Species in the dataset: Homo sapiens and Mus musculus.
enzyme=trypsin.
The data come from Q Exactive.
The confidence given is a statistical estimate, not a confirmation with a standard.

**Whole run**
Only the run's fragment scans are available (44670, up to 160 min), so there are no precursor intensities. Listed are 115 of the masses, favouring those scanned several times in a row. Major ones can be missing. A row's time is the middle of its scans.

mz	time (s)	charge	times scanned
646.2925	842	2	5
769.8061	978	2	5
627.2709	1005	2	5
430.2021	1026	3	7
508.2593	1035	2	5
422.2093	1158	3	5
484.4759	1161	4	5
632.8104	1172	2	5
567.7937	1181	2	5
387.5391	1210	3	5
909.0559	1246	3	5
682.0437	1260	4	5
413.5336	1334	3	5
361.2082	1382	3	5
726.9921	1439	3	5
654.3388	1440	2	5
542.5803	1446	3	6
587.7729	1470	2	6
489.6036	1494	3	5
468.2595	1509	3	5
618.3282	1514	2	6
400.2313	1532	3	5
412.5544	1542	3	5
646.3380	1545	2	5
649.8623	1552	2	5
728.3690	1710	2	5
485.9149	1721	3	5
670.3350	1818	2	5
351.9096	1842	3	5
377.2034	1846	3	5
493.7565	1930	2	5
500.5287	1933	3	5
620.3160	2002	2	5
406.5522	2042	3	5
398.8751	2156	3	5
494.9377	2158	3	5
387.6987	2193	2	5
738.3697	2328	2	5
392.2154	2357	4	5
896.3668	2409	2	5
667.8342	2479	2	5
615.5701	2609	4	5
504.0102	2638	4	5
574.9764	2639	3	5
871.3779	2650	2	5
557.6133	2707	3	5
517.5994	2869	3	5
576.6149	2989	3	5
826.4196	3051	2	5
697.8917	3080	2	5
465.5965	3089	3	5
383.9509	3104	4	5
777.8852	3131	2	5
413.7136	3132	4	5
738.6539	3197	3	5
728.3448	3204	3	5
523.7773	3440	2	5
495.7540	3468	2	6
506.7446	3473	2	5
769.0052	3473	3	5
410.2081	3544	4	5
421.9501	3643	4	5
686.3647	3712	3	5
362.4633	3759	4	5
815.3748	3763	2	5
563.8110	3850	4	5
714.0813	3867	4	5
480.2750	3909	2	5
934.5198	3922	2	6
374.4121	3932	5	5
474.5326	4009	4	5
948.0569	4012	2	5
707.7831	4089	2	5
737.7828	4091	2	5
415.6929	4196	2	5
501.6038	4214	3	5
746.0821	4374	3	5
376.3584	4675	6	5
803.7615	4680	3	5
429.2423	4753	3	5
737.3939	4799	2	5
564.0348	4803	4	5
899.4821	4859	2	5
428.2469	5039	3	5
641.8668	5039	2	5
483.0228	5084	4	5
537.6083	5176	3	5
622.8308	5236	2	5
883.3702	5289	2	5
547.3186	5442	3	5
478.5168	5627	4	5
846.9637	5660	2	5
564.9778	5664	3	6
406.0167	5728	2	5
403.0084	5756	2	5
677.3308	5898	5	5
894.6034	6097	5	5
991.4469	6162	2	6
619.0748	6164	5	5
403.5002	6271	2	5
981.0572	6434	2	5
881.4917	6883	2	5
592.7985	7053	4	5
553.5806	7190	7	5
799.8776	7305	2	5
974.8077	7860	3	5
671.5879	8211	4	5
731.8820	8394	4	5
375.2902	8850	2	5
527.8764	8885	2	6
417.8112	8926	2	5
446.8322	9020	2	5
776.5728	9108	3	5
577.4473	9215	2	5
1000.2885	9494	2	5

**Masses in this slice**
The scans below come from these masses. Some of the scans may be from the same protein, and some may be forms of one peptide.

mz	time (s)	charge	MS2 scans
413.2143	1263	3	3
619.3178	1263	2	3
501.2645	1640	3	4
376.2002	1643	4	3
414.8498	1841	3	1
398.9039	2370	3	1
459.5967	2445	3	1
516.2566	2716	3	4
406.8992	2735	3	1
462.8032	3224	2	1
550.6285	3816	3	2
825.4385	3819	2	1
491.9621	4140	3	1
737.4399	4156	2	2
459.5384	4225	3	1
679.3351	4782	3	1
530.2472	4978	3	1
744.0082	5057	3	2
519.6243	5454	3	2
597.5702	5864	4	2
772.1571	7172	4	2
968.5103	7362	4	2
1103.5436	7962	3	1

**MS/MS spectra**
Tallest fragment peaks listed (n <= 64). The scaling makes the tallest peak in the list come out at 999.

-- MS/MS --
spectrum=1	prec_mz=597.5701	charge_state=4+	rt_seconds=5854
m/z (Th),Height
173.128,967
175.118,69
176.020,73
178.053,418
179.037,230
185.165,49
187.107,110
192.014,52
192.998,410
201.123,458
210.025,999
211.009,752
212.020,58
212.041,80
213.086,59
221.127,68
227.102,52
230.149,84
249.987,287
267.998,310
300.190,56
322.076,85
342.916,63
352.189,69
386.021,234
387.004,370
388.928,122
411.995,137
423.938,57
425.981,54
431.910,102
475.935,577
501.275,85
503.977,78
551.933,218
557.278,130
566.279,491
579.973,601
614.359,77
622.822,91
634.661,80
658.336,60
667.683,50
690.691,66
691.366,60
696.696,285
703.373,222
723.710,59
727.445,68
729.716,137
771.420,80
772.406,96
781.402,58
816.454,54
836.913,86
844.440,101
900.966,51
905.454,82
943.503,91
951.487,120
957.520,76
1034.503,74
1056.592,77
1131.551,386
Top hit: SLVSVTKEGLELPEDEEEKKK [99%]
Protein: Heat shock protein HSP 90-beta (HSP90AB1, P08238) (or a close relative)
Explained peaks:
| m/z | ion |
|---|---|
| 173.128 | a2 |
| 201.123 | b2 |
| 300.190 | b3 |
| 557.278 | y9-H2O^2+ |
| 566.279 | y9^2+ |
| 622.822 | y10^2+ |
| 634.661 | y16^3+ |
| 667.683 | y17^3+ |
| 696.696 | y18^3+ |
| 729.716 | y19^3+ |
| 836.913 | y14^2+ |
| 900.966 | y15^2+ |
| 905.454 | y7 |
| 951.487 | y16^2+ |
| 1034.503 | y8 |
| 1131.551 | y9 |

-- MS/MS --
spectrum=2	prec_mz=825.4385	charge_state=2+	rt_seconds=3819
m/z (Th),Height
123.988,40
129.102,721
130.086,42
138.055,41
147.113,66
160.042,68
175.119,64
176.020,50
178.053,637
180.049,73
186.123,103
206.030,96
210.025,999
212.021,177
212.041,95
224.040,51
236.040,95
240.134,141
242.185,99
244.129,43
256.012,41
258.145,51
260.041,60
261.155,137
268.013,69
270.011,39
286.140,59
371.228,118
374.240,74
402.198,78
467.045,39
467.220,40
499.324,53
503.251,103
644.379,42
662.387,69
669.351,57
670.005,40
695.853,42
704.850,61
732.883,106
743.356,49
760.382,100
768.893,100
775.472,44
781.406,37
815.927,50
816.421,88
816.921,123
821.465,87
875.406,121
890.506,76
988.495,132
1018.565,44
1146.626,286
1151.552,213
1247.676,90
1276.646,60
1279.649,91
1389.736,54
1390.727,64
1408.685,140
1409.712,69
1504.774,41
Top hit: IKEKYIDQEELNK [99%]
Protein: Heat shock protein HSP 90-beta (HSP90AB1, P08238) (or a close relative)
Explained peaks:
| m/z | ion |
|---|---|
| 129.102 | y1-H2O |
| 130.086 | y1-NH3 |
| 147.113 | y1 |
| 242.185 | b2 |
| 244.129 | y2-NH3 |
| 261.155 | y2 |
| 371.228 | b3 |
| 374.240 | y3 |
| 499.324 | b4 |
| 644.379 | b5-H2O |
| 662.387 | b5 |
| 695.853 | y11-H2O^2+ |
| 704.850 | y11^2+ |
| 743.356 | y6-NH3 |
| 760.382 | y6 |
| 768.893 | y12^2+ |
| 775.472 | b6 |
| 816.921 | prec-NH3^2+ |
| 875.406 | y7 |
| 890.506 | b7 |
| 988.495 | y8 |
| 1018.565 | b8 |
| 1151.552 | y9 |
| 1276.646 | b10 |
| 1279.649 | y10 |
| 1389.736 | b11 |
| 1390.727 | b11 13C |
| 1408.685 | y11 |

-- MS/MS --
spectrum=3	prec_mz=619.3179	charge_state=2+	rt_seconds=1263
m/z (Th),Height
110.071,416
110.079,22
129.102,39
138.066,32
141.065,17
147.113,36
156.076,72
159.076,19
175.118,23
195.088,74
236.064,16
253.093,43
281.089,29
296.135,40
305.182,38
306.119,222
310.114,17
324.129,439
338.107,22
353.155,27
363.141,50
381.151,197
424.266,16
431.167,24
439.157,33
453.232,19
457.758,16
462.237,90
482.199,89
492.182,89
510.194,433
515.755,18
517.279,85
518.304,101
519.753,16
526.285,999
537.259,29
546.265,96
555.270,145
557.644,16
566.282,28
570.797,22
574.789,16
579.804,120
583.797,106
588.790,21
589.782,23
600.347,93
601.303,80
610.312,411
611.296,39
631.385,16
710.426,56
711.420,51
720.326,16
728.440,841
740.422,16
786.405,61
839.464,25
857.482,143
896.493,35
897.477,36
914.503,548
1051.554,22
Top hit: ADHGEPIGRGTK [99%]
Protein: Heat shock protein HSP 90-beta (HSP90AB1, P08238) (or a close relative)
Explained peaks:
| m/z | ion |
|---|---|
| 110.071 | imm(H) |
| 129.102 | y1-H2O |
| 147.113 | y1 |
| 159.076 | a2 |
| 195.088 | int. HG |
| 253.093 | int. DH |
| 296.135 | a3 |
| 305.182 | y3 |
| 306.119 | b3-H2O |
| 310.114 | int. DHG |
| 324.129 | b3 |
| 353.155 | a4 |
| 363.141 | b4-H2O |
| 381.151 | b4 |
| 424.266 | int. PIGR |
| 439.157 | int. DHGE |
| 457.758 | y9^2+ |
| 482.199 | a5 |
| 492.182 | b5-H2O |
| 510.194 | b5 |
| 517.279 | y10-H2O^2+ |
| 518.304 | y5 |
| 526.285 | y10^2+ |
| 537.259 | b11-H2O^2+ |
| 546.265 | b11^2+ |
| 574.789 | y11-H2O^2+ |
| 583.797 | y11^2+ |
| 610.312 | prec-H2O^2+ |
| 631.385 | y6 |
| 710.426 | y7-H2O |
| 711.420 | y7-NH3 |
| 720.326 | b7 |
| 728.440 | y7 |
| 839.464 | y8-H2O |
| 857.482 | y8 |
| 896.493 | y9-H2O |
| 897.477 | y9-NH3 |
| 914.503 | y9 |
| 1051.554 | y10 |

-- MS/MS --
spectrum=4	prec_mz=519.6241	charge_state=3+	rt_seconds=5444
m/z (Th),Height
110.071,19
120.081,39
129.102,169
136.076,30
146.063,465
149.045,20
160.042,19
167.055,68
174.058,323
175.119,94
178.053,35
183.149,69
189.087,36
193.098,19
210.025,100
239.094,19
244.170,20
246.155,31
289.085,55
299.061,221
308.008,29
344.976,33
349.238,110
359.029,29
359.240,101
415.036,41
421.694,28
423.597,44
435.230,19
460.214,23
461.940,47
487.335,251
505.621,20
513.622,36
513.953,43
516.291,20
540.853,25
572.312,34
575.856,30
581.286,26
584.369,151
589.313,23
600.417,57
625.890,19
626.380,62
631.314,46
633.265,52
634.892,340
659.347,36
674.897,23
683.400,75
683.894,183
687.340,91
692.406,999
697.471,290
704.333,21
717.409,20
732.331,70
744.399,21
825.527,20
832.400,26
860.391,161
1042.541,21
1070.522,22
Top hit: [Acetyl]-MDTSRVQPIKLAR [99%]
Protein: Small ribosomal subunit protein eS28 (RPS28, P62857)
Explained peaks:
| m/z | ion |
|---|---|
| 146.063 | a1 |
| 174.058 | b1 |
| 175.119 | y1 |
| 189.087 | int. TS |
| 244.170 | y4^2+ |
| 246.155 | y2 |
| 289.085 | b2 |
| 349.238 | y6^2+ |
| 359.240 | y3 |
| 421.694 | b7-H2O^2+ |
| 423.597 | y11^3+ |
| 460.214 | int. DTSR |
| 461.940 | y12^3+ |
| 487.335 | y4 |
| 513.622 | prec-H2O^3+ |
| 513.953 | prec-NH3^3+ |
| 540.853 | y9^2+ |
| 575.856 | y10-NH3^2+ |
| 584.369 | y10^2+ |
| 600.417 | y5 |
| 625.890 | y11-H2O^2+ |
| 626.380 | y11-NH3^2+ |
| 633.265 | b5 |
| 634.892 | y11^2+ |
| 683.400 | y12-H2O^2+ |
| 683.894 | y12-NH3^2+ |
| 692.406 | y12^2+ |
| 697.471 | y6 |
| 732.331 | b6 |
| 825.527 | y7 |
| 832.400 | a7 |
| 860.391 | b7 |
| 1070.522 | b9 |

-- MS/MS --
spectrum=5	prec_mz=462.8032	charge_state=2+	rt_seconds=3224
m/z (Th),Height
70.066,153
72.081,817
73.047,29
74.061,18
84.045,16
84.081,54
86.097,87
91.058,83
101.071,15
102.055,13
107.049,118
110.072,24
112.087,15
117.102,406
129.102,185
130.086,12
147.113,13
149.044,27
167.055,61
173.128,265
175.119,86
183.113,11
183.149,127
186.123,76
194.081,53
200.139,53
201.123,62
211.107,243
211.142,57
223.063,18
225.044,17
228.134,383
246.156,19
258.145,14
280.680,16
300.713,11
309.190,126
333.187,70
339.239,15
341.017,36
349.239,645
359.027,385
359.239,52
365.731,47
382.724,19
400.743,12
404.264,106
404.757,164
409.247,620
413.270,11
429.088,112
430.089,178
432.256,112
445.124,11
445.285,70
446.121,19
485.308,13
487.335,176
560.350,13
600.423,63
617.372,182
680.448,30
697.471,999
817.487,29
Relative to scan 4, the neutral mass is about 632.26 Da lighter. The peaks in common include that scan's y1, y2, y3, y4, y5, y6 and y6^2+. Shifted by that mass: scan 4's b7 to 228.134 (b2 here).
Top hit: VQPIKLAR [99%]
Protein: Small ribosomal subunit protein eS28 (RPS28, P62857)
Explained peaks:
| m/z | ion |
|---|---|
| 70.066 | imm(P) |
| 72.081 | imm(V) |
| 84.045 | imm(Q-NH3) |
| 84.081 | imm(K-NH3) |
| 86.097 | imm(L/I) |
| 101.071 | imm(Q) |
| 112.087 | imm(R-NH3) |
| 175.119 | y1 |
| 183.149 | int. PI-CO |
| 200.139 | a2 |
| 211.107 | b2-NH3 |
| 211.142 | int. PI |
| 228.134 | b2 |
| 246.156 | y2 |
| 300.713 | y5^2+ |
| 339.239 | int. PIK |
| 349.239 | y6^2+ |
| 359.239 | y3 |
| 404.757 | y7-NH3^2+ |
| 413.270 | y7^2+ |
| 487.335 | y4 |
| 600.423 | y5 |
| 680.448 | y6-NH3 |
| 697.471 | y6 |

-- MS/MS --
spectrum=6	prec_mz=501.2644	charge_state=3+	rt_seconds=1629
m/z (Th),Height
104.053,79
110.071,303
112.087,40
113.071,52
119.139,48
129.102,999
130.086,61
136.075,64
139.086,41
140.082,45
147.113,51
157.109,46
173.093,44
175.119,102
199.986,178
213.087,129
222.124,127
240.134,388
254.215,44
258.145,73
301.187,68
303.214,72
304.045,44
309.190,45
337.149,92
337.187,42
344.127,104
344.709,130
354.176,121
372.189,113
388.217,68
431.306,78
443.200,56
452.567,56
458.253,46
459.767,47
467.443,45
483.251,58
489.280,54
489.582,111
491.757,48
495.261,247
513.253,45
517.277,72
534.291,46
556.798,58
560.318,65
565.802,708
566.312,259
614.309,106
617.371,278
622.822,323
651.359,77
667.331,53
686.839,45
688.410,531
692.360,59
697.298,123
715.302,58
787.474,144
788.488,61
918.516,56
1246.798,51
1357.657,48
Top hit: EKNPDMVAGEKRK [99%]
Protein: Eukaryotic translation initiation factor 2 subunit 2 (EIF2S2, P20042)
Explained peaks:
| m/z | ion |
|---|---|
| 104.053 | imm(M) |
| 112.087 | imm(R-NH3) |
| 129.102 | y1-H2O |
| 130.086 | y1-NH3 |
| 147.113 | y1 |
| 213.087 | int. PD |
| 240.134 | b2-H2O |
| 258.145 | b2 |
| 303.214 | y2 |
| 309.190 | y5^2+ |
| 344.127 | int. PDM |
| 344.709 | y6^2+ |
| 354.176 | b3-H2O |
| 372.189 | b3 |
| 431.306 | y3 |
| 458.253 | y12^3+ |
| 459.767 | y8^2+ |
| 495.261 | prec-H2O^3+ |
| 517.277 | y9^2+ |
| 556.798 | y10-H2O^2+ |
| 565.802 | y10^2+ |
| 614.309 | y11-NH3^2+ |
| 617.371 | y5 |
| 622.822 | y11^2+ |
| 688.410 | y6 |
| 697.298 | b6-H2O |
| 715.302 | b6 |
| 787.474 | y7 |
| 918.516 | y8 |

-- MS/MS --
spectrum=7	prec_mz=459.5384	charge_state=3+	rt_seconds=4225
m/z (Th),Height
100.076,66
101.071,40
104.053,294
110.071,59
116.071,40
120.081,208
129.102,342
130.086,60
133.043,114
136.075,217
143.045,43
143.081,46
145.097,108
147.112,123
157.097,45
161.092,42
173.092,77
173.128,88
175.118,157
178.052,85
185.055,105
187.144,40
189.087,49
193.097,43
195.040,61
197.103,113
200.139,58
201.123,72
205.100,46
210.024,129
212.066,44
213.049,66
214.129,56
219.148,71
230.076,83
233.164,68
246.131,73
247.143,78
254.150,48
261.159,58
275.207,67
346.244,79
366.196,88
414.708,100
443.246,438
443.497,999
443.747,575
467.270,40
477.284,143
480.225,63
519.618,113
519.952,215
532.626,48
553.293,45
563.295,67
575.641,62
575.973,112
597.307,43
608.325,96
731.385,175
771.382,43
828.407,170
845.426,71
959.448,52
Top hit: DNSTMGYMMAKK [99%]
Protein: Heat shock protein HSP 90-beta (HSP90AB1, P08238) (or a close relative)
Explained peaks:
| m/z | ion |
|---|---|
| 104.053 | imm(M) |
| 129.102 | y1-H2O |
| 130.086 | y1-NH3 |
| 136.075 | imm(Y) |
| 147.112 | y1 |
| 212.066 | b2-H2O |
| 213.049 | b2-NH3 |
| 230.076 | b2 |
| 275.207 | y2 |
| 346.244 | y3 |
| 414.708 | y7^2+ |
| 477.284 | y4 |
| 480.225 | y8^2+ |
| 608.325 | y5 |
| 771.382 | y6 |
| 828.407 | y7 |
| 959.448 | y8 |

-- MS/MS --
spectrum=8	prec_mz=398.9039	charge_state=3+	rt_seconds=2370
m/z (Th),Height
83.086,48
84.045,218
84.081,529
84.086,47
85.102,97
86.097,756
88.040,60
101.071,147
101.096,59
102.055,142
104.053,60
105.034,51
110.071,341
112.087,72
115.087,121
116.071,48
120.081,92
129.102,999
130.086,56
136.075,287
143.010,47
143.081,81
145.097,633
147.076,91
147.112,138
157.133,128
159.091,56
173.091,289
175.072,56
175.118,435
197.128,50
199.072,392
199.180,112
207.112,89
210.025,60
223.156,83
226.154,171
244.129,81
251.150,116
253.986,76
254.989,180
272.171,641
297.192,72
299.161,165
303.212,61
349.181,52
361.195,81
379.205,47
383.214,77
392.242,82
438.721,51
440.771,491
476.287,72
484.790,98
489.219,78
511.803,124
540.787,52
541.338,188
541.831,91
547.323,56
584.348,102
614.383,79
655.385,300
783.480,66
Top hit: TAAAPKAGPGVVR [99%]
Protein: Microtubule-associated protein RP/EB family member 1 (MAPRE1, Q15691)
Explained peaks:
| m/z | ion |
|---|---|
| 84.081 | imm(K-NH3) |
| 112.087 | imm(R-NH3) |
| 145.097 | a2 |
| 173.091 | b2 |
| 175.118 | y1 |
| 244.129 | b3 |
| 297.192 | int. APK |
| 383.214 | b9^2+ |
| 392.242 | y8^2+ |
| 440.771 | y9^2+ |
| 476.287 | y10^2+ |
| 511.803 | y11^2+ |
| 547.323 | y12^2+ |
| 584.348 | y6 |
| 655.385 | y7 |
| 783.480 | y8 |

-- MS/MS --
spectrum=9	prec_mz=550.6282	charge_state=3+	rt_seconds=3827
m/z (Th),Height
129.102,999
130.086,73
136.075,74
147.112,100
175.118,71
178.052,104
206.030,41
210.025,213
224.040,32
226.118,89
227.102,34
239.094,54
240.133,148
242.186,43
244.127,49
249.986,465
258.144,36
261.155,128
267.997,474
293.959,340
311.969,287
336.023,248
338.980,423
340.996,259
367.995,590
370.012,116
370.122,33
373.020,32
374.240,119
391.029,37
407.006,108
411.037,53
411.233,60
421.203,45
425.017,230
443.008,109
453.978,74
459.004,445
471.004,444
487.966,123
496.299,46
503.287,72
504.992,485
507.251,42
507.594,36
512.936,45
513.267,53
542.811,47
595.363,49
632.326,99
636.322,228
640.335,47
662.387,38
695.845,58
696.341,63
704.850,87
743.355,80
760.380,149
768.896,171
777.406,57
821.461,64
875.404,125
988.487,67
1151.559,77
The same neutral mass as scan 2, at another charge and at about the same time. Shared peaks include that scan's y2, y3, y6, y7, y8, y9, y11^2+ and y12^2+.
Top hit: IKEKYIDQEELNK [99%]
Protein: Heat shock protein HSP 90-beta (HSP90AB1, P08238) (or a close relative)
Explained peaks:
| m/z | ion |
|---|---|
| 129.102 | y1-H2O |
| 130.086 | y1-NH3 |
| 136.075 | imm(Y) |
| 147.112 | y1 |
| 242.186 | b2 |
| 244.127 | y2-NH3 |
| 261.155 | y2 |
| 374.240 | y3 |
| 503.287 | y4 |
| 512.936 | y12^3+ |
| 513.267 | y12^3+ 13C |
| 632.326 | y5 |
| 640.335 | y10^2+ |
| 662.387 | b5 |
| 695.845 | y11-H2O^2+ |
| 696.341 | y11-NH3^2+ |
| 704.850 | y11^2+ |
| 743.355 | y6-NH3 |
| 760.380 | y6 |
| 768.896 | y12^2+ |
| 875.404 | y7 |
| 988.487 | y8 |
| 1151.559 | y9 |

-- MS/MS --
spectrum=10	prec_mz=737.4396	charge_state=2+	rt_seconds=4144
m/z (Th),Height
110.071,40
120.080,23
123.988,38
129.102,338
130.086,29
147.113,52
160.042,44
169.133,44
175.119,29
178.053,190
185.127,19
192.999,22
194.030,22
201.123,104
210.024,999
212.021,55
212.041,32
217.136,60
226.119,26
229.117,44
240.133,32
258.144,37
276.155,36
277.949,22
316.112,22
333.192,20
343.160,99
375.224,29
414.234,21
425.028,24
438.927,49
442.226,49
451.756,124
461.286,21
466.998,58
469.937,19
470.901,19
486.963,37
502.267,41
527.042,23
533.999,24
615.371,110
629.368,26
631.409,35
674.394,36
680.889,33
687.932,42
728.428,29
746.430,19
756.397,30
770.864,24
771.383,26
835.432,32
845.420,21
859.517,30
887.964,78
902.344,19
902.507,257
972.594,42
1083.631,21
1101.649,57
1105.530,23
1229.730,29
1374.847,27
Top hit: LMKEILDKKVEK [99%]
Protein: Heat shock protein HSP 90-beta (HSP90AB1, P08238) (or a close relative)
Explained peaks:
| m/z | ion |
|---|---|
| 129.102 | y1-H2O |
| 130.086 | y1-NH3 |
| 147.113 | y1 |
| 217.136 | a2 |
| 258.144 | y2-H2O |
| 276.155 | y2 |
| 375.224 | y3 |
| 502.267 | b4 |
| 615.371 | y10^2+ |
| 631.409 | y5 |
| 680.889 | y11^2+ |
| 728.428 | b6 |
| 746.430 | y6 |
| 859.517 | y7 |
| 972.594 | y8 |
| 1083.631 | y9-H2O |
| 1101.649 | y9 |
| 1229.730 | y10 |

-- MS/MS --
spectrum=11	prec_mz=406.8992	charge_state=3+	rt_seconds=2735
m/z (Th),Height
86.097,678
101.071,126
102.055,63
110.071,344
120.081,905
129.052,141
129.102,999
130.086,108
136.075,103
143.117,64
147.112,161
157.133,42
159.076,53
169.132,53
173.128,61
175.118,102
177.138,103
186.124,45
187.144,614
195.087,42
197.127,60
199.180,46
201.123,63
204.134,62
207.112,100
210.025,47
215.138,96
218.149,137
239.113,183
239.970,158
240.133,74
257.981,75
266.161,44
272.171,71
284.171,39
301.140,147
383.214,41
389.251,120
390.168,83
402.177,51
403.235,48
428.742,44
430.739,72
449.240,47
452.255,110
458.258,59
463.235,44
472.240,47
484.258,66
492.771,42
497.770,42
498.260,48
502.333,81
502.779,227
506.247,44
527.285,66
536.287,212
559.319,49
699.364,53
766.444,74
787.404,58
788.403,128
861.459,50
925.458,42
Top hit: TLTHYKSAVKA [99%]
Protein: Asparagine synthetase [glutamine-hydrolyzing] (ASNS, P08243)
Explained peaks:
| m/z | ion |
|---|---|
| 86.097 | imm(L/I) |
| 110.071 | imm(H) |
| 136.075 | imm(Y) |
| 187.144 | a2 |
| 197.127 | b2-H2O |
| 201.123 | y2-NH3 |
| 215.138 | b2 |
| 218.149 | y2 |
| 402.177 | int. THY |
| 452.255 | y8^2+ |
| 458.258 | y5-NH3 |
| 502.779 | y9^2+ |
| 559.319 | y10^2+ |
| 766.444 | y7 |

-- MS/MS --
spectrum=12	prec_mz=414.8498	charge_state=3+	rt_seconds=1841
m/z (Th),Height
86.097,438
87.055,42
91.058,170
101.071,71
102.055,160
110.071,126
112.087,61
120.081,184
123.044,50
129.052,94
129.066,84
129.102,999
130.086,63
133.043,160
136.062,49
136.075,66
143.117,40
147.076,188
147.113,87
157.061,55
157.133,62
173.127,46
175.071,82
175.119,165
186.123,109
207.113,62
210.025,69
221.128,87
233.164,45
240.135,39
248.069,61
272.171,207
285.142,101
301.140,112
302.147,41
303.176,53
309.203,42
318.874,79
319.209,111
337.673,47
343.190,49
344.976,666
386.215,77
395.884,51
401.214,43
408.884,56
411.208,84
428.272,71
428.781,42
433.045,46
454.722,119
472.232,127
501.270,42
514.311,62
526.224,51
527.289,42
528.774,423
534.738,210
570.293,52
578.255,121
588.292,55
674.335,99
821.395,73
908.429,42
Top hit: SSC[Carbamidomethyl]SFC[Carbamidomethyl]KNPR [99%]
Protein: RNA-binding protein 6 (RBM6, P78332)
Explained peaks:
| m/z | ion |
|---|---|
| 87.055 | imm(N) |
| 112.087 | imm(R-NH3) |
| 120.081 | imm(F) |
| 133.043 | imm(C(cam)) |
| 147.076 | a2 |
| 157.061 | b2-H2O |
| 175.071 | b2 |
| 175.119 | y1 |
| 272.171 | y2 |
| 337.673 | y5^2+ |
| 386.215 | y3 |
| 411.208 | y6^2+ |
| 454.722 | y7^2+ |
| 514.311 | y4 |
| 526.224 | y8-NH3^2+ |
| 534.738 | y8^2+ |
| 578.255 | y9^2+ |
| 674.335 | y5 |

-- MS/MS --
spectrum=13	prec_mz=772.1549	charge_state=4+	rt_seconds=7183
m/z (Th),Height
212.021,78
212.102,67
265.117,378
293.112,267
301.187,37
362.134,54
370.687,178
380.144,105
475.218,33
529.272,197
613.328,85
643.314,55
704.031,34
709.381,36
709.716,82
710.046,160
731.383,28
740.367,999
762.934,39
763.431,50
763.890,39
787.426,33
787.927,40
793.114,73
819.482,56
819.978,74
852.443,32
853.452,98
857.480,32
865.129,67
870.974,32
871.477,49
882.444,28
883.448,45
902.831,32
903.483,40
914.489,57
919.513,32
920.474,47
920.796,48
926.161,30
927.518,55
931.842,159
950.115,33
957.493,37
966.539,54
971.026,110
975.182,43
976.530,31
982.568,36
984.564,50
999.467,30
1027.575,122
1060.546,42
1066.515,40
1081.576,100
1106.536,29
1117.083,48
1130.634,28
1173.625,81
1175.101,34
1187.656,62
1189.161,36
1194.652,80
Top hit: YESLTDPSKLDSGKELKIDIIPNPQER [99%]
Protein: Heat shock protein HSP 90-beta (HSP90AB1, P08238) (or a close relative)
Explained peaks:
| m/z | ion |
|---|---|
| 212.102 | int. PN |
| 265.117 | a2 |
| 293.112 | b2 |
| 362.134 | b3-H2O |
| 370.687 | y6^2+ |
| 380.144 | b3 |
| 475.218 | b4-H2O |
| 529.272 | y4 |
| 643.314 | y5 |
| 740.367 | y6 |
| 793.114 | y21^3+ |
| 853.452 | y7 |
| 865.129 | y23^3+ |
| 882.444 | b16^2+ |
| 902.831 | y24^3+ |
| 931.842 | y25^3+ |
| 966.539 | y8 |
| 976.530 | y17^2+ |
| 1060.546 | b19^2+ |
| 1081.576 | y9 |
| 1117.083 | b20^2+ |
| 1173.625 | b21^2+ |
| 1189.161 | y21^2+ |
| 1194.652 | y10 |

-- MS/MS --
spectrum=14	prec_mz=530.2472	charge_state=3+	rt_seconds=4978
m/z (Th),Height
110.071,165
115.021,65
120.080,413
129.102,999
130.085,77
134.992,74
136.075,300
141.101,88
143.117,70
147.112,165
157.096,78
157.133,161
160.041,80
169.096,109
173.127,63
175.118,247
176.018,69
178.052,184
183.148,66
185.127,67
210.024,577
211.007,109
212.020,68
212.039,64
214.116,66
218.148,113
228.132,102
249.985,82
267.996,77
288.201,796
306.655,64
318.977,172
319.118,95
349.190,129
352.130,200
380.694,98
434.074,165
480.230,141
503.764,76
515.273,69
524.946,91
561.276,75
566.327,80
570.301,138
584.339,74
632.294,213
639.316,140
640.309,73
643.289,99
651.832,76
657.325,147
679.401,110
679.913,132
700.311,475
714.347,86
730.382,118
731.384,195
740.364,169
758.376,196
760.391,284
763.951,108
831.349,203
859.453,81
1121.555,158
Top hit: ALRDNSTMGYMMAK [99%]
Protein: Heat shock protein HSP 90-beta (HSP90AB1, P08238) (or a close relative)
Explained peaks:
| m/z | ion |
|---|---|
| 129.102 | y1-H2O |
| 130.085 | y1-NH3 |
| 136.075 | imm(Y) |
| 147.112 | y1 |
| 157.133 | a2 |
| 185.127 | b2 |
| 218.148 | y2 |
| 349.190 | y3 |
| 352.130 | int. MGY |
| 480.230 | y4 |
| 570.301 | b5 |
| 639.316 | b6-H2O |
| 640.309 | b6-NH3 |
| 643.289 | y5 |
| 657.325 | b6 |
| 700.311 | y6 |
| 730.382 | a7 |
| 740.364 | b7-H2O |
| 758.376 | b7 |
| 831.349 | y7 |

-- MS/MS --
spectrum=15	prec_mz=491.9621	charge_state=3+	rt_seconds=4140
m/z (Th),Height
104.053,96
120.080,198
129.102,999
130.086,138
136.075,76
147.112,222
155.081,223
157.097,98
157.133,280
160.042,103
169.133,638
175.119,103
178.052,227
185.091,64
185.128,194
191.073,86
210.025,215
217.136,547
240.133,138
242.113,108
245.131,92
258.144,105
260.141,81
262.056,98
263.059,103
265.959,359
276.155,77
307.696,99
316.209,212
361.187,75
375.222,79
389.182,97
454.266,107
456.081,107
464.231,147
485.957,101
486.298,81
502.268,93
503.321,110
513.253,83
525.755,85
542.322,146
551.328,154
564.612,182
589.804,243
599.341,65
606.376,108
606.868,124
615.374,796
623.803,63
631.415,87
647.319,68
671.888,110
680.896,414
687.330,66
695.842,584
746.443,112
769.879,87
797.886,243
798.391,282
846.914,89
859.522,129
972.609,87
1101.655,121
The same neutral mass as scan 10, in a different charge state and at about the same time. Recurring here: that scan's y3, y5, y6, y7, y8, y9, y10^2+ and y11^2+.
Top hit: LMKEILDKKVEK [99%]
Protein: Heat shock protein HSP 90-beta (HSP90AB1, P08238) (or a close relative)
Explained peaks:
| m/z | ion |
|---|---|
| 104.053 | imm(M) |
| 129.102 | y1-H2O |
| 130.086 | y1-NH3 |
| 147.112 | y1 |
| 217.136 | a2 |
| 245.131 | b2 |
| 258.144 | y2-H2O |
| 276.155 | y2 |
| 307.696 | y5-NH3^2+ |
| 316.209 | y5^2+ |
| 375.222 | y3 |
| 389.182 | int. MKE |
| 454.266 | y11^3+ |
| 485.957 | prec-H2O^3+ |
| 502.268 | b4 |
| 503.321 | y4 |
| 542.322 | y9-H2O^2+ |
| 551.328 | y9^2+ |
| 606.376 | y10-H2O^2+ |
| 606.868 | y10-NH3^2+ |
| 615.374 | y10^2+ |
| 631.415 | y5 |
| 671.888 | y11-H2O^2+ |
| 680.896 | y11^2+ |
| 746.443 | y6 |
| 859.522 | y7 |
| 972.609 | y8 |
| 1101.655 | y9 |

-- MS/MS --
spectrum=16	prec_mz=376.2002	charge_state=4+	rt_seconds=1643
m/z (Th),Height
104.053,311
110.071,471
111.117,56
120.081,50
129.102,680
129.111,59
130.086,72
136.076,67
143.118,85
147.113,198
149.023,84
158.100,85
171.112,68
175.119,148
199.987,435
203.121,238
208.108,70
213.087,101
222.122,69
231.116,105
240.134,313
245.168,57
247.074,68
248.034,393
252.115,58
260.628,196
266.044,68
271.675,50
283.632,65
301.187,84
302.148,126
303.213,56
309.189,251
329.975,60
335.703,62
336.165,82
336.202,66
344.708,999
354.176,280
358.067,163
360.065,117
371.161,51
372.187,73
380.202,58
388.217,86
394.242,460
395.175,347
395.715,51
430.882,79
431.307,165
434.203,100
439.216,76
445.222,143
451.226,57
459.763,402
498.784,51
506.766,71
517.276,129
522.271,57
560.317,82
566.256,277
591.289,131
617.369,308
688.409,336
Same neutral mass as scan 6, at another charge and at about the same time. Shared peaks include scan 6's y2, y3, y5, y5^2+, y6, y6^2+, y8^2+ and y9^2+.
Top hit: EKNPDMVAGEKRK [99%]
Protein: Eukaryotic translation initiation factor 2 subunit 2 (EIF2S2, P20042)
Explained peaks:
| m/z | ion |
|---|---|
| 104.053 | imm(M) |
| 129.102 | y1-H2O |
| 130.086 | y1-NH3 |
| 143.118 | int. VA-CO |
| 147.113 | y1 |
| 171.112 | int. VA |
| 203.121 | int. MV-CO |
| 213.087 | int. PD |
| 231.116 | int. MV |
| 240.134 | b2-H2O |
| 247.074 | int. DM |
| 271.675 | y4-H2O^2+ |
| 283.632 | b5-H2O^2+ |
| 303.213 | y2 |
| 309.189 | y5^2+ |
| 335.703 | y6-H2O^2+ |
| 344.708 | y6^2+ |
| 354.176 | b3-H2O |
| 372.187 | b3 |
| 394.242 | y7^2+ |
| 431.307 | y3 |
| 434.203 | b8-H2O^2+ |
| 451.226 | b4-H2O |
| 459.763 | y8^2+ |
| 517.276 | y9^2+ |
| 566.256 | b5-H2O |
| 591.289 | b11-H2O^2+ |
| 617.369 | y5 |
| 688.409 | y6 |

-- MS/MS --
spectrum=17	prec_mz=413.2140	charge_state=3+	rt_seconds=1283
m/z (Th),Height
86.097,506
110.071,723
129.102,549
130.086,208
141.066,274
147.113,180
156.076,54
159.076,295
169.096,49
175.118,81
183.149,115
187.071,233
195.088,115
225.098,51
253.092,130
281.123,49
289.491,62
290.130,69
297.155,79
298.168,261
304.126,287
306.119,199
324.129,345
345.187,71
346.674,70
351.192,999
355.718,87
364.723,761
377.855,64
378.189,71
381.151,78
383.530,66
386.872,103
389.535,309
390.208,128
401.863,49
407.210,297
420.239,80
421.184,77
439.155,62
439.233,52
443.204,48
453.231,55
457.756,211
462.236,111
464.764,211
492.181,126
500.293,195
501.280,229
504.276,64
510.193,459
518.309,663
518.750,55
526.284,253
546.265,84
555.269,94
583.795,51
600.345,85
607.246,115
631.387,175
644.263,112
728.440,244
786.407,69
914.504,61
Same neutral mass as scan 3, in a different charge state and at about the same time. Shared peaks include that scan's y1, y5, y6, y7, y9, y9^2+, y10^2+ and y11^2+.
Top hit: ADHGEPIGRGTK [99%]
Protein: Heat shock protein HSP 90-beta (HSP90AB1, P08238) (or a close relative)
Explained peaks:
| m/z | ion |
|---|---|
| 86.097 | imm(L/I) |
| 110.071 | imm(H) |
| 129.102 | y1-H2O |
| 130.086 | y1-NH3 |
| 147.113 | y1 |
| 159.076 | a2 |
| 187.071 | b2 |
| 195.088 | int. HG |
| 225.098 | int. DH-CO |
| 253.092 | int. DH |
| 304.126 | b6^2+ |
| 306.119 | b3-H2O |
| 324.129 | b3 |
| 351.192 | y10^3+ |
| 355.718 | y7-H2O^2+ |
| 364.723 | y7^2+ |
| 381.151 | b4 |
| 389.535 | y11^3+ |
| 407.210 | prec-H2O^3+ |
| 420.239 | y8-H2O^2+ |
| 421.184 | int. HGEP |
| 439.155 | int. DHGE |
| 457.756 | y9^2+ |
| 492.181 | b5-H2O |
| 500.293 | y5-H2O |
| 501.280 | y5-NH3 |
| 510.193 | b5 |
| 518.309 | y5 |
| 526.284 | y10^2+ |
| 546.265 | b11^2+ |
| 583.795 | y11^2+ |
| 607.246 | b6 |
| 631.387 | y6 |
| 728.440 | y7 |
| 914.504 | y9 |

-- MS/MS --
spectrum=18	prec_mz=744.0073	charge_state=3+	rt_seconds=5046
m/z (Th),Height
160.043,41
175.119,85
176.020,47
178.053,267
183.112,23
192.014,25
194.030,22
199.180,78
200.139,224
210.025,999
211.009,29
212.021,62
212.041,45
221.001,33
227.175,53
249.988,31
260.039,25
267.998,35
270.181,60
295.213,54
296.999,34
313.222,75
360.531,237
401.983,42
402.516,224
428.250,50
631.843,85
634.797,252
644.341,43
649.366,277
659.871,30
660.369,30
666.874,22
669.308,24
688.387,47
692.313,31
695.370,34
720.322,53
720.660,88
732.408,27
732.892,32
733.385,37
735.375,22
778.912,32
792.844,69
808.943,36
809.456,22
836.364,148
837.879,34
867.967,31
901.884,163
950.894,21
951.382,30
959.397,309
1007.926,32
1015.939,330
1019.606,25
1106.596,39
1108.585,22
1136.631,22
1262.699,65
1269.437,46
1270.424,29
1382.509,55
Top hit: AKIDMSSNN[Deamidated]GC[Carbamidomethyl]MRDPTLYR [98%]
Protein: Bifunctional glutamate/proline--tRNA ligase (EPRS1, P07814)
Explained peaks:
| m/z | ion |
|---|---|
| 175.119 | y1 |
| 183.112 | b2-NH3 |
| 200.139 | b2 |
| 295.213 | b3-H2O |
| 313.222 | b3 |
| 428.250 | b4 |
| 634.797 | y10^2+ |
| 649.366 | y5 |
| 692.313 | y11^2+ |
| 720.322 | y18^3+ |
| 720.660 | y18^3+ 13C |
| 792.844 | y13^2+ |
| 836.364 | y14^2+ |
| 901.884 | y15^2+ |
| 959.397 | y16^2+ |
| 1015.939 | y17^2+ |

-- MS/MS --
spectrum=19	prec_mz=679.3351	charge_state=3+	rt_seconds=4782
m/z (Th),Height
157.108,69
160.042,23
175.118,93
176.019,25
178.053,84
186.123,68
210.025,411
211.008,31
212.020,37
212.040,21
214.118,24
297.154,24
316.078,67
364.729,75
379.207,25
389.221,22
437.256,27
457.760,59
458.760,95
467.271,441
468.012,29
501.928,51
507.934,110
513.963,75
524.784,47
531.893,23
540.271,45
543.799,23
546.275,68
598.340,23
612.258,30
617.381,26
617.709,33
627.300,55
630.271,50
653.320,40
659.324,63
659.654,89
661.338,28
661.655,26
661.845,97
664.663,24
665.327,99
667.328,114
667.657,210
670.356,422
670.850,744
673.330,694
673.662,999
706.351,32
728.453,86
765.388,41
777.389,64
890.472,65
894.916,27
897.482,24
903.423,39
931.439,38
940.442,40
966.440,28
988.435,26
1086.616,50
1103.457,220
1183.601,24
Top hit: NVADDTRSEDLRREFGR [90%]
Protein: Serine/arginine-rich splicing factor 10 (SRSF10, O75494)
Explained peaks:
| m/z | ion |
|---|---|
| 157.108 | y1-H2O |
| 175.118 | y1 |
| 186.123 | a2 |
| 214.118 | b2 |
| 379.207 | y3 |
| 458.760 | y7-NH3^2+ |
| 467.271 | y7^2+ |
| 524.784 | y8^2+ |
| 673.330 | prec-H2O^3+ |
| 673.662 | prec-NH3^3+ |
| 903.423 | y15-NH3^2+ |
| 931.439 | b16^2+ |
| 988.435 | b9 |
| 1103.457 | b10 |

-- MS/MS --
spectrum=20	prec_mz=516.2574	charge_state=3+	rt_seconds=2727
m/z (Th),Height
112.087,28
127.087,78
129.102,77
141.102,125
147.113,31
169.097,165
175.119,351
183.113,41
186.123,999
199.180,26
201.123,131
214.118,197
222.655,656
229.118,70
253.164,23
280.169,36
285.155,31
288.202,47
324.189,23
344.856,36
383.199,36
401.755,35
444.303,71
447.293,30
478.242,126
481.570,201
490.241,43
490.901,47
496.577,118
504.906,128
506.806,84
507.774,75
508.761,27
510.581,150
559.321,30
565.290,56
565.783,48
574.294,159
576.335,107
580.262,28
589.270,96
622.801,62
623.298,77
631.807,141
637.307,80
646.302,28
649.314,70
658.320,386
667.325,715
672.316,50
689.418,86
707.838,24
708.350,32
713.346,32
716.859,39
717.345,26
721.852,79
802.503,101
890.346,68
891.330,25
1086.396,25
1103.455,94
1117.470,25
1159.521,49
Relative to scan 19, this peptide measures about 489.23 Da lighter. Shared peaks include scan 19's b2, b10 and y1. Shifted by that mass, divided by the ion's charge: scan 19's y7^2+ to 222.655 (y3^2+ here), y8^2+ to 280.169 (y4^2+ here).
Top hit: NVADDTRSEDLRR [99%]
Protein: Serine/arginine-rich splicing factor 10 (SRSF10, O75494)
Explained peaks:
| m/z | ion |
|---|---|
| 112.087 | imm(R-NH3) |
| 175.119 | y1 |
| 186.123 | a2 |
| 201.123 | int. DL-CO |
| 214.118 | b2 |
| 222.655 | y3^2+ |
| 229.118 | int. DL |
| 280.169 | y4^2+ |
| 285.155 | b3 |
| 444.303 | y3 |
| 478.242 | y12^3+ |
| 507.774 | y8-H2O^2+ |
| 510.581 | prec-NH3^3+ |
| 565.290 | y9-H2O^2+ |
| 565.783 | y9-NH3^2+ |
| 574.294 | y9^2+ |
| 622.801 | y10-H2O^2+ |
| 623.298 | y10-NH3^2+ |
| 631.807 | y10^2+ |
| 658.320 | y11-H2O^2+ |
| 667.325 | y11^2+ |
| 708.350 | y12-NH3^2+ |
| 716.859 | y12^2+ |
| 1103.455 | b10 |

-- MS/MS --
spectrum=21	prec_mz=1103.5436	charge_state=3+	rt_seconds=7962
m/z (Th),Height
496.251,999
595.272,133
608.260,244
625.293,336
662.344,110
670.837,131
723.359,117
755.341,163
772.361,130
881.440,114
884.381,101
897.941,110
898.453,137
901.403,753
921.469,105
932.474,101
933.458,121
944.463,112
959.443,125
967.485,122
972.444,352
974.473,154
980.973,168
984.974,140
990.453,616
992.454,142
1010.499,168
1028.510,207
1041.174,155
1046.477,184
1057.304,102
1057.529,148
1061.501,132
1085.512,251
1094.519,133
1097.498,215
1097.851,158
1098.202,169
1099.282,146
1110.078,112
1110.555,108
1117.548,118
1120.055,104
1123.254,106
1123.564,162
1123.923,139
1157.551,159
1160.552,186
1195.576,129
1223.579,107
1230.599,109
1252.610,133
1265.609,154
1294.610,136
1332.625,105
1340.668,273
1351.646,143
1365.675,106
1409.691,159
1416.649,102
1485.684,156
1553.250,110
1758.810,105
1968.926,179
Top hit: KRGFEVVYMTEPIDEYC[Carbamidomethyl]VQQLKEFDGK [90%]
Protein: Heat shock protein HSP 90-beta (HSP90AB1, P08238)
Explained peaks:
| m/z | ion |
|---|---|
| 595.272 | y5 |
| 670.837 | b11^2+ |
| 723.359 | y6 |
| 897.941 | b15^2+ |
| 984.974 | y16^2+ |
| 1097.851 | prec-NH3^3+ |
| 1110.555 | b9 |
| 1340.668 | b11 |
| 1351.646 | y11 |
| 1553.250 | b25^2+ |
| 1758.810 | y14 |
| 1968.926 | y16 |

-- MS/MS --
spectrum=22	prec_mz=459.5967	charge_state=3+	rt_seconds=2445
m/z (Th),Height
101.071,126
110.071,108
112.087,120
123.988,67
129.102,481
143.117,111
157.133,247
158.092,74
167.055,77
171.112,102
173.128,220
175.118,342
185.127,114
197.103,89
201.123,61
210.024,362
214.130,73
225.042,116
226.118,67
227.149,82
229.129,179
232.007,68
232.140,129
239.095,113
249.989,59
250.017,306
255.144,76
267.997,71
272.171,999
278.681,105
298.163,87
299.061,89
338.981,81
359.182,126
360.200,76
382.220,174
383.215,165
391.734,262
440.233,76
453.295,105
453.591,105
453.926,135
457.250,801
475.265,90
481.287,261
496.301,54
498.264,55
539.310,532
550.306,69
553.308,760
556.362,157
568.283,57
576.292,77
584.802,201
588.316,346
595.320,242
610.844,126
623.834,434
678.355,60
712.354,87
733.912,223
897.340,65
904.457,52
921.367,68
Top hit: LASRPTRPPEPR [99%]
Protein: La-related protein 1 (LARP1, Q6PKG0)
Explained peaks:
| m/z | ion |
|---|---|
| 112.087 | imm(R-NH3) |
| 157.133 | a2 |
| 158.092 | y1-NH3 |
| 175.118 | y1 |
| 185.127 | b2 |
| 255.144 | y2-NH3 |
| 272.171 | y2 |
| 298.163 | y5^2+ |
| 391.734 | b7^2+ |
| 453.591 | prec-H2O^3+ |
| 453.926 | prec-H2O^3+ 13C |
| 475.265 | y8^2+ |
| 498.264 | y4 |
| 553.308 | b10^2+ |
| 588.316 | y10-NH3^2+ |
| 595.320 | y5 |
| 623.834 | y11-NH3^2+ |
| 678.355 | int. PTRPPE |

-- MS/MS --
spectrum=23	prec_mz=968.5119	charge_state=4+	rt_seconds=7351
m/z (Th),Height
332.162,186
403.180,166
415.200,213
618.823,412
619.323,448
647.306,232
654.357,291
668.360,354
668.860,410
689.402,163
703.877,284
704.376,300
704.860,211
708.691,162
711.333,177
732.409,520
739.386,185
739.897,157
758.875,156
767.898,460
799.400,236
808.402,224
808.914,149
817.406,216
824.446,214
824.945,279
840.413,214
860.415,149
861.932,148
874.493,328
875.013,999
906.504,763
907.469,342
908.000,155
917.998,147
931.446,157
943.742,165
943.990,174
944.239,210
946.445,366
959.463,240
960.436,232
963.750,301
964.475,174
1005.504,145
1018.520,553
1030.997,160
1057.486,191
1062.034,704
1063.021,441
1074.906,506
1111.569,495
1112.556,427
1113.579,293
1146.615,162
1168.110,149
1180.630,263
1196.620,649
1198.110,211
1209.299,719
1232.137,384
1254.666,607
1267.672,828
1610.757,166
Top hit: no reliable match

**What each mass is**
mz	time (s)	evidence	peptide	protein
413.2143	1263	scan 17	ADHGEPIGRGTK	HSP90AB1 (or a close relative)
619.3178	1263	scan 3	ADHGEPIGRGTK	HSP90AB1 (or a close relative)
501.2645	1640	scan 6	EKNPDMVAGEKRK	EIF2S2
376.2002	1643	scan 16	EKNPDMVAGEKRK	EIF2S2
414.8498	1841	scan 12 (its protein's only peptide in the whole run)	SSC[Carbamidomethyl]SFC[Carbamidomethyl]KNPR	RBM6 (rests on one peptide)
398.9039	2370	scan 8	TAAAPKAGPGVVR	MAPRE1
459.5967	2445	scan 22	LASRPTRPPEPR	LARP1
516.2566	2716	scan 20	NVADDTRSEDLRR	SRSF10
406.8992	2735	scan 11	TLTHYKSAVKA	ASNS
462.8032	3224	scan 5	VQPIKLAR	RPS28
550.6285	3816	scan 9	IKEKYIDQEELNK	HSP90AB1 (or a close relative)
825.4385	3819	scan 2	IKEKYIDQEELNK	HSP90AB1 (or a close relative)
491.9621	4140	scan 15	LMKEILDKKVEK	HSP90AB1 (or a close relative)
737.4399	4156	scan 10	LMKEILDKKVEK	HSP90AB1 (or a close relative)
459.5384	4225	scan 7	DNSTMGYMMAKK	HSP90AB1 (or a close relative)
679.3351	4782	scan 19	NVADDTRSEDLRREFGR	SRSF10
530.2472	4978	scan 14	ALRDNSTMGYMMAK	HSP90AB1 (or a close relative)
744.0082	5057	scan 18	AKIDMSSNN[Deamidated]GC[Carbamidomethyl]MRDPTLYR	EPRS1
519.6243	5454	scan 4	[Acetyl]-MDTSRVQPIKLAR	RPS28
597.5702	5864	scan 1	SLVSVTKEGLELPEDEEEKKK	HSP90AB1 (or a close relative)
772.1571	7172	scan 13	YESLTDPSKLDSGKELKIDIIPNPQER	HSP90AB1 (or a close relative)
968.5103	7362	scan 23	unassigned	-
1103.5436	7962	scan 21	KRGFEVVYMTEPIDEYC[Carbamidomethyl]VQQLKEFDGK	HSP90AB1

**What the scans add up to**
- Scans 1, 2, 3, 7, 9, 10, 13, 14, 15, 17 and 21: 8 peptides of Heat shock protein HSP 90-beta (HSP90AB1, P08238). These scans cover residues 56-82, 169-180, 272-284, 505-552, 566-577 and 610-624 of its 724 residues. 7 of the peptides could also come from a close relative.
- Scans 4 and 5: 2 peptides of Small ribosomal subunit protein eS28 (RPS28, P62857). These scans cover residues 1-13 of its 69 residues.
- Scans 19 and 20: 2 peptides of Serine/arginine-rich splicing factor 10 (SRSF10, O75494). These scans cover residues 16-32 of its 262 residues.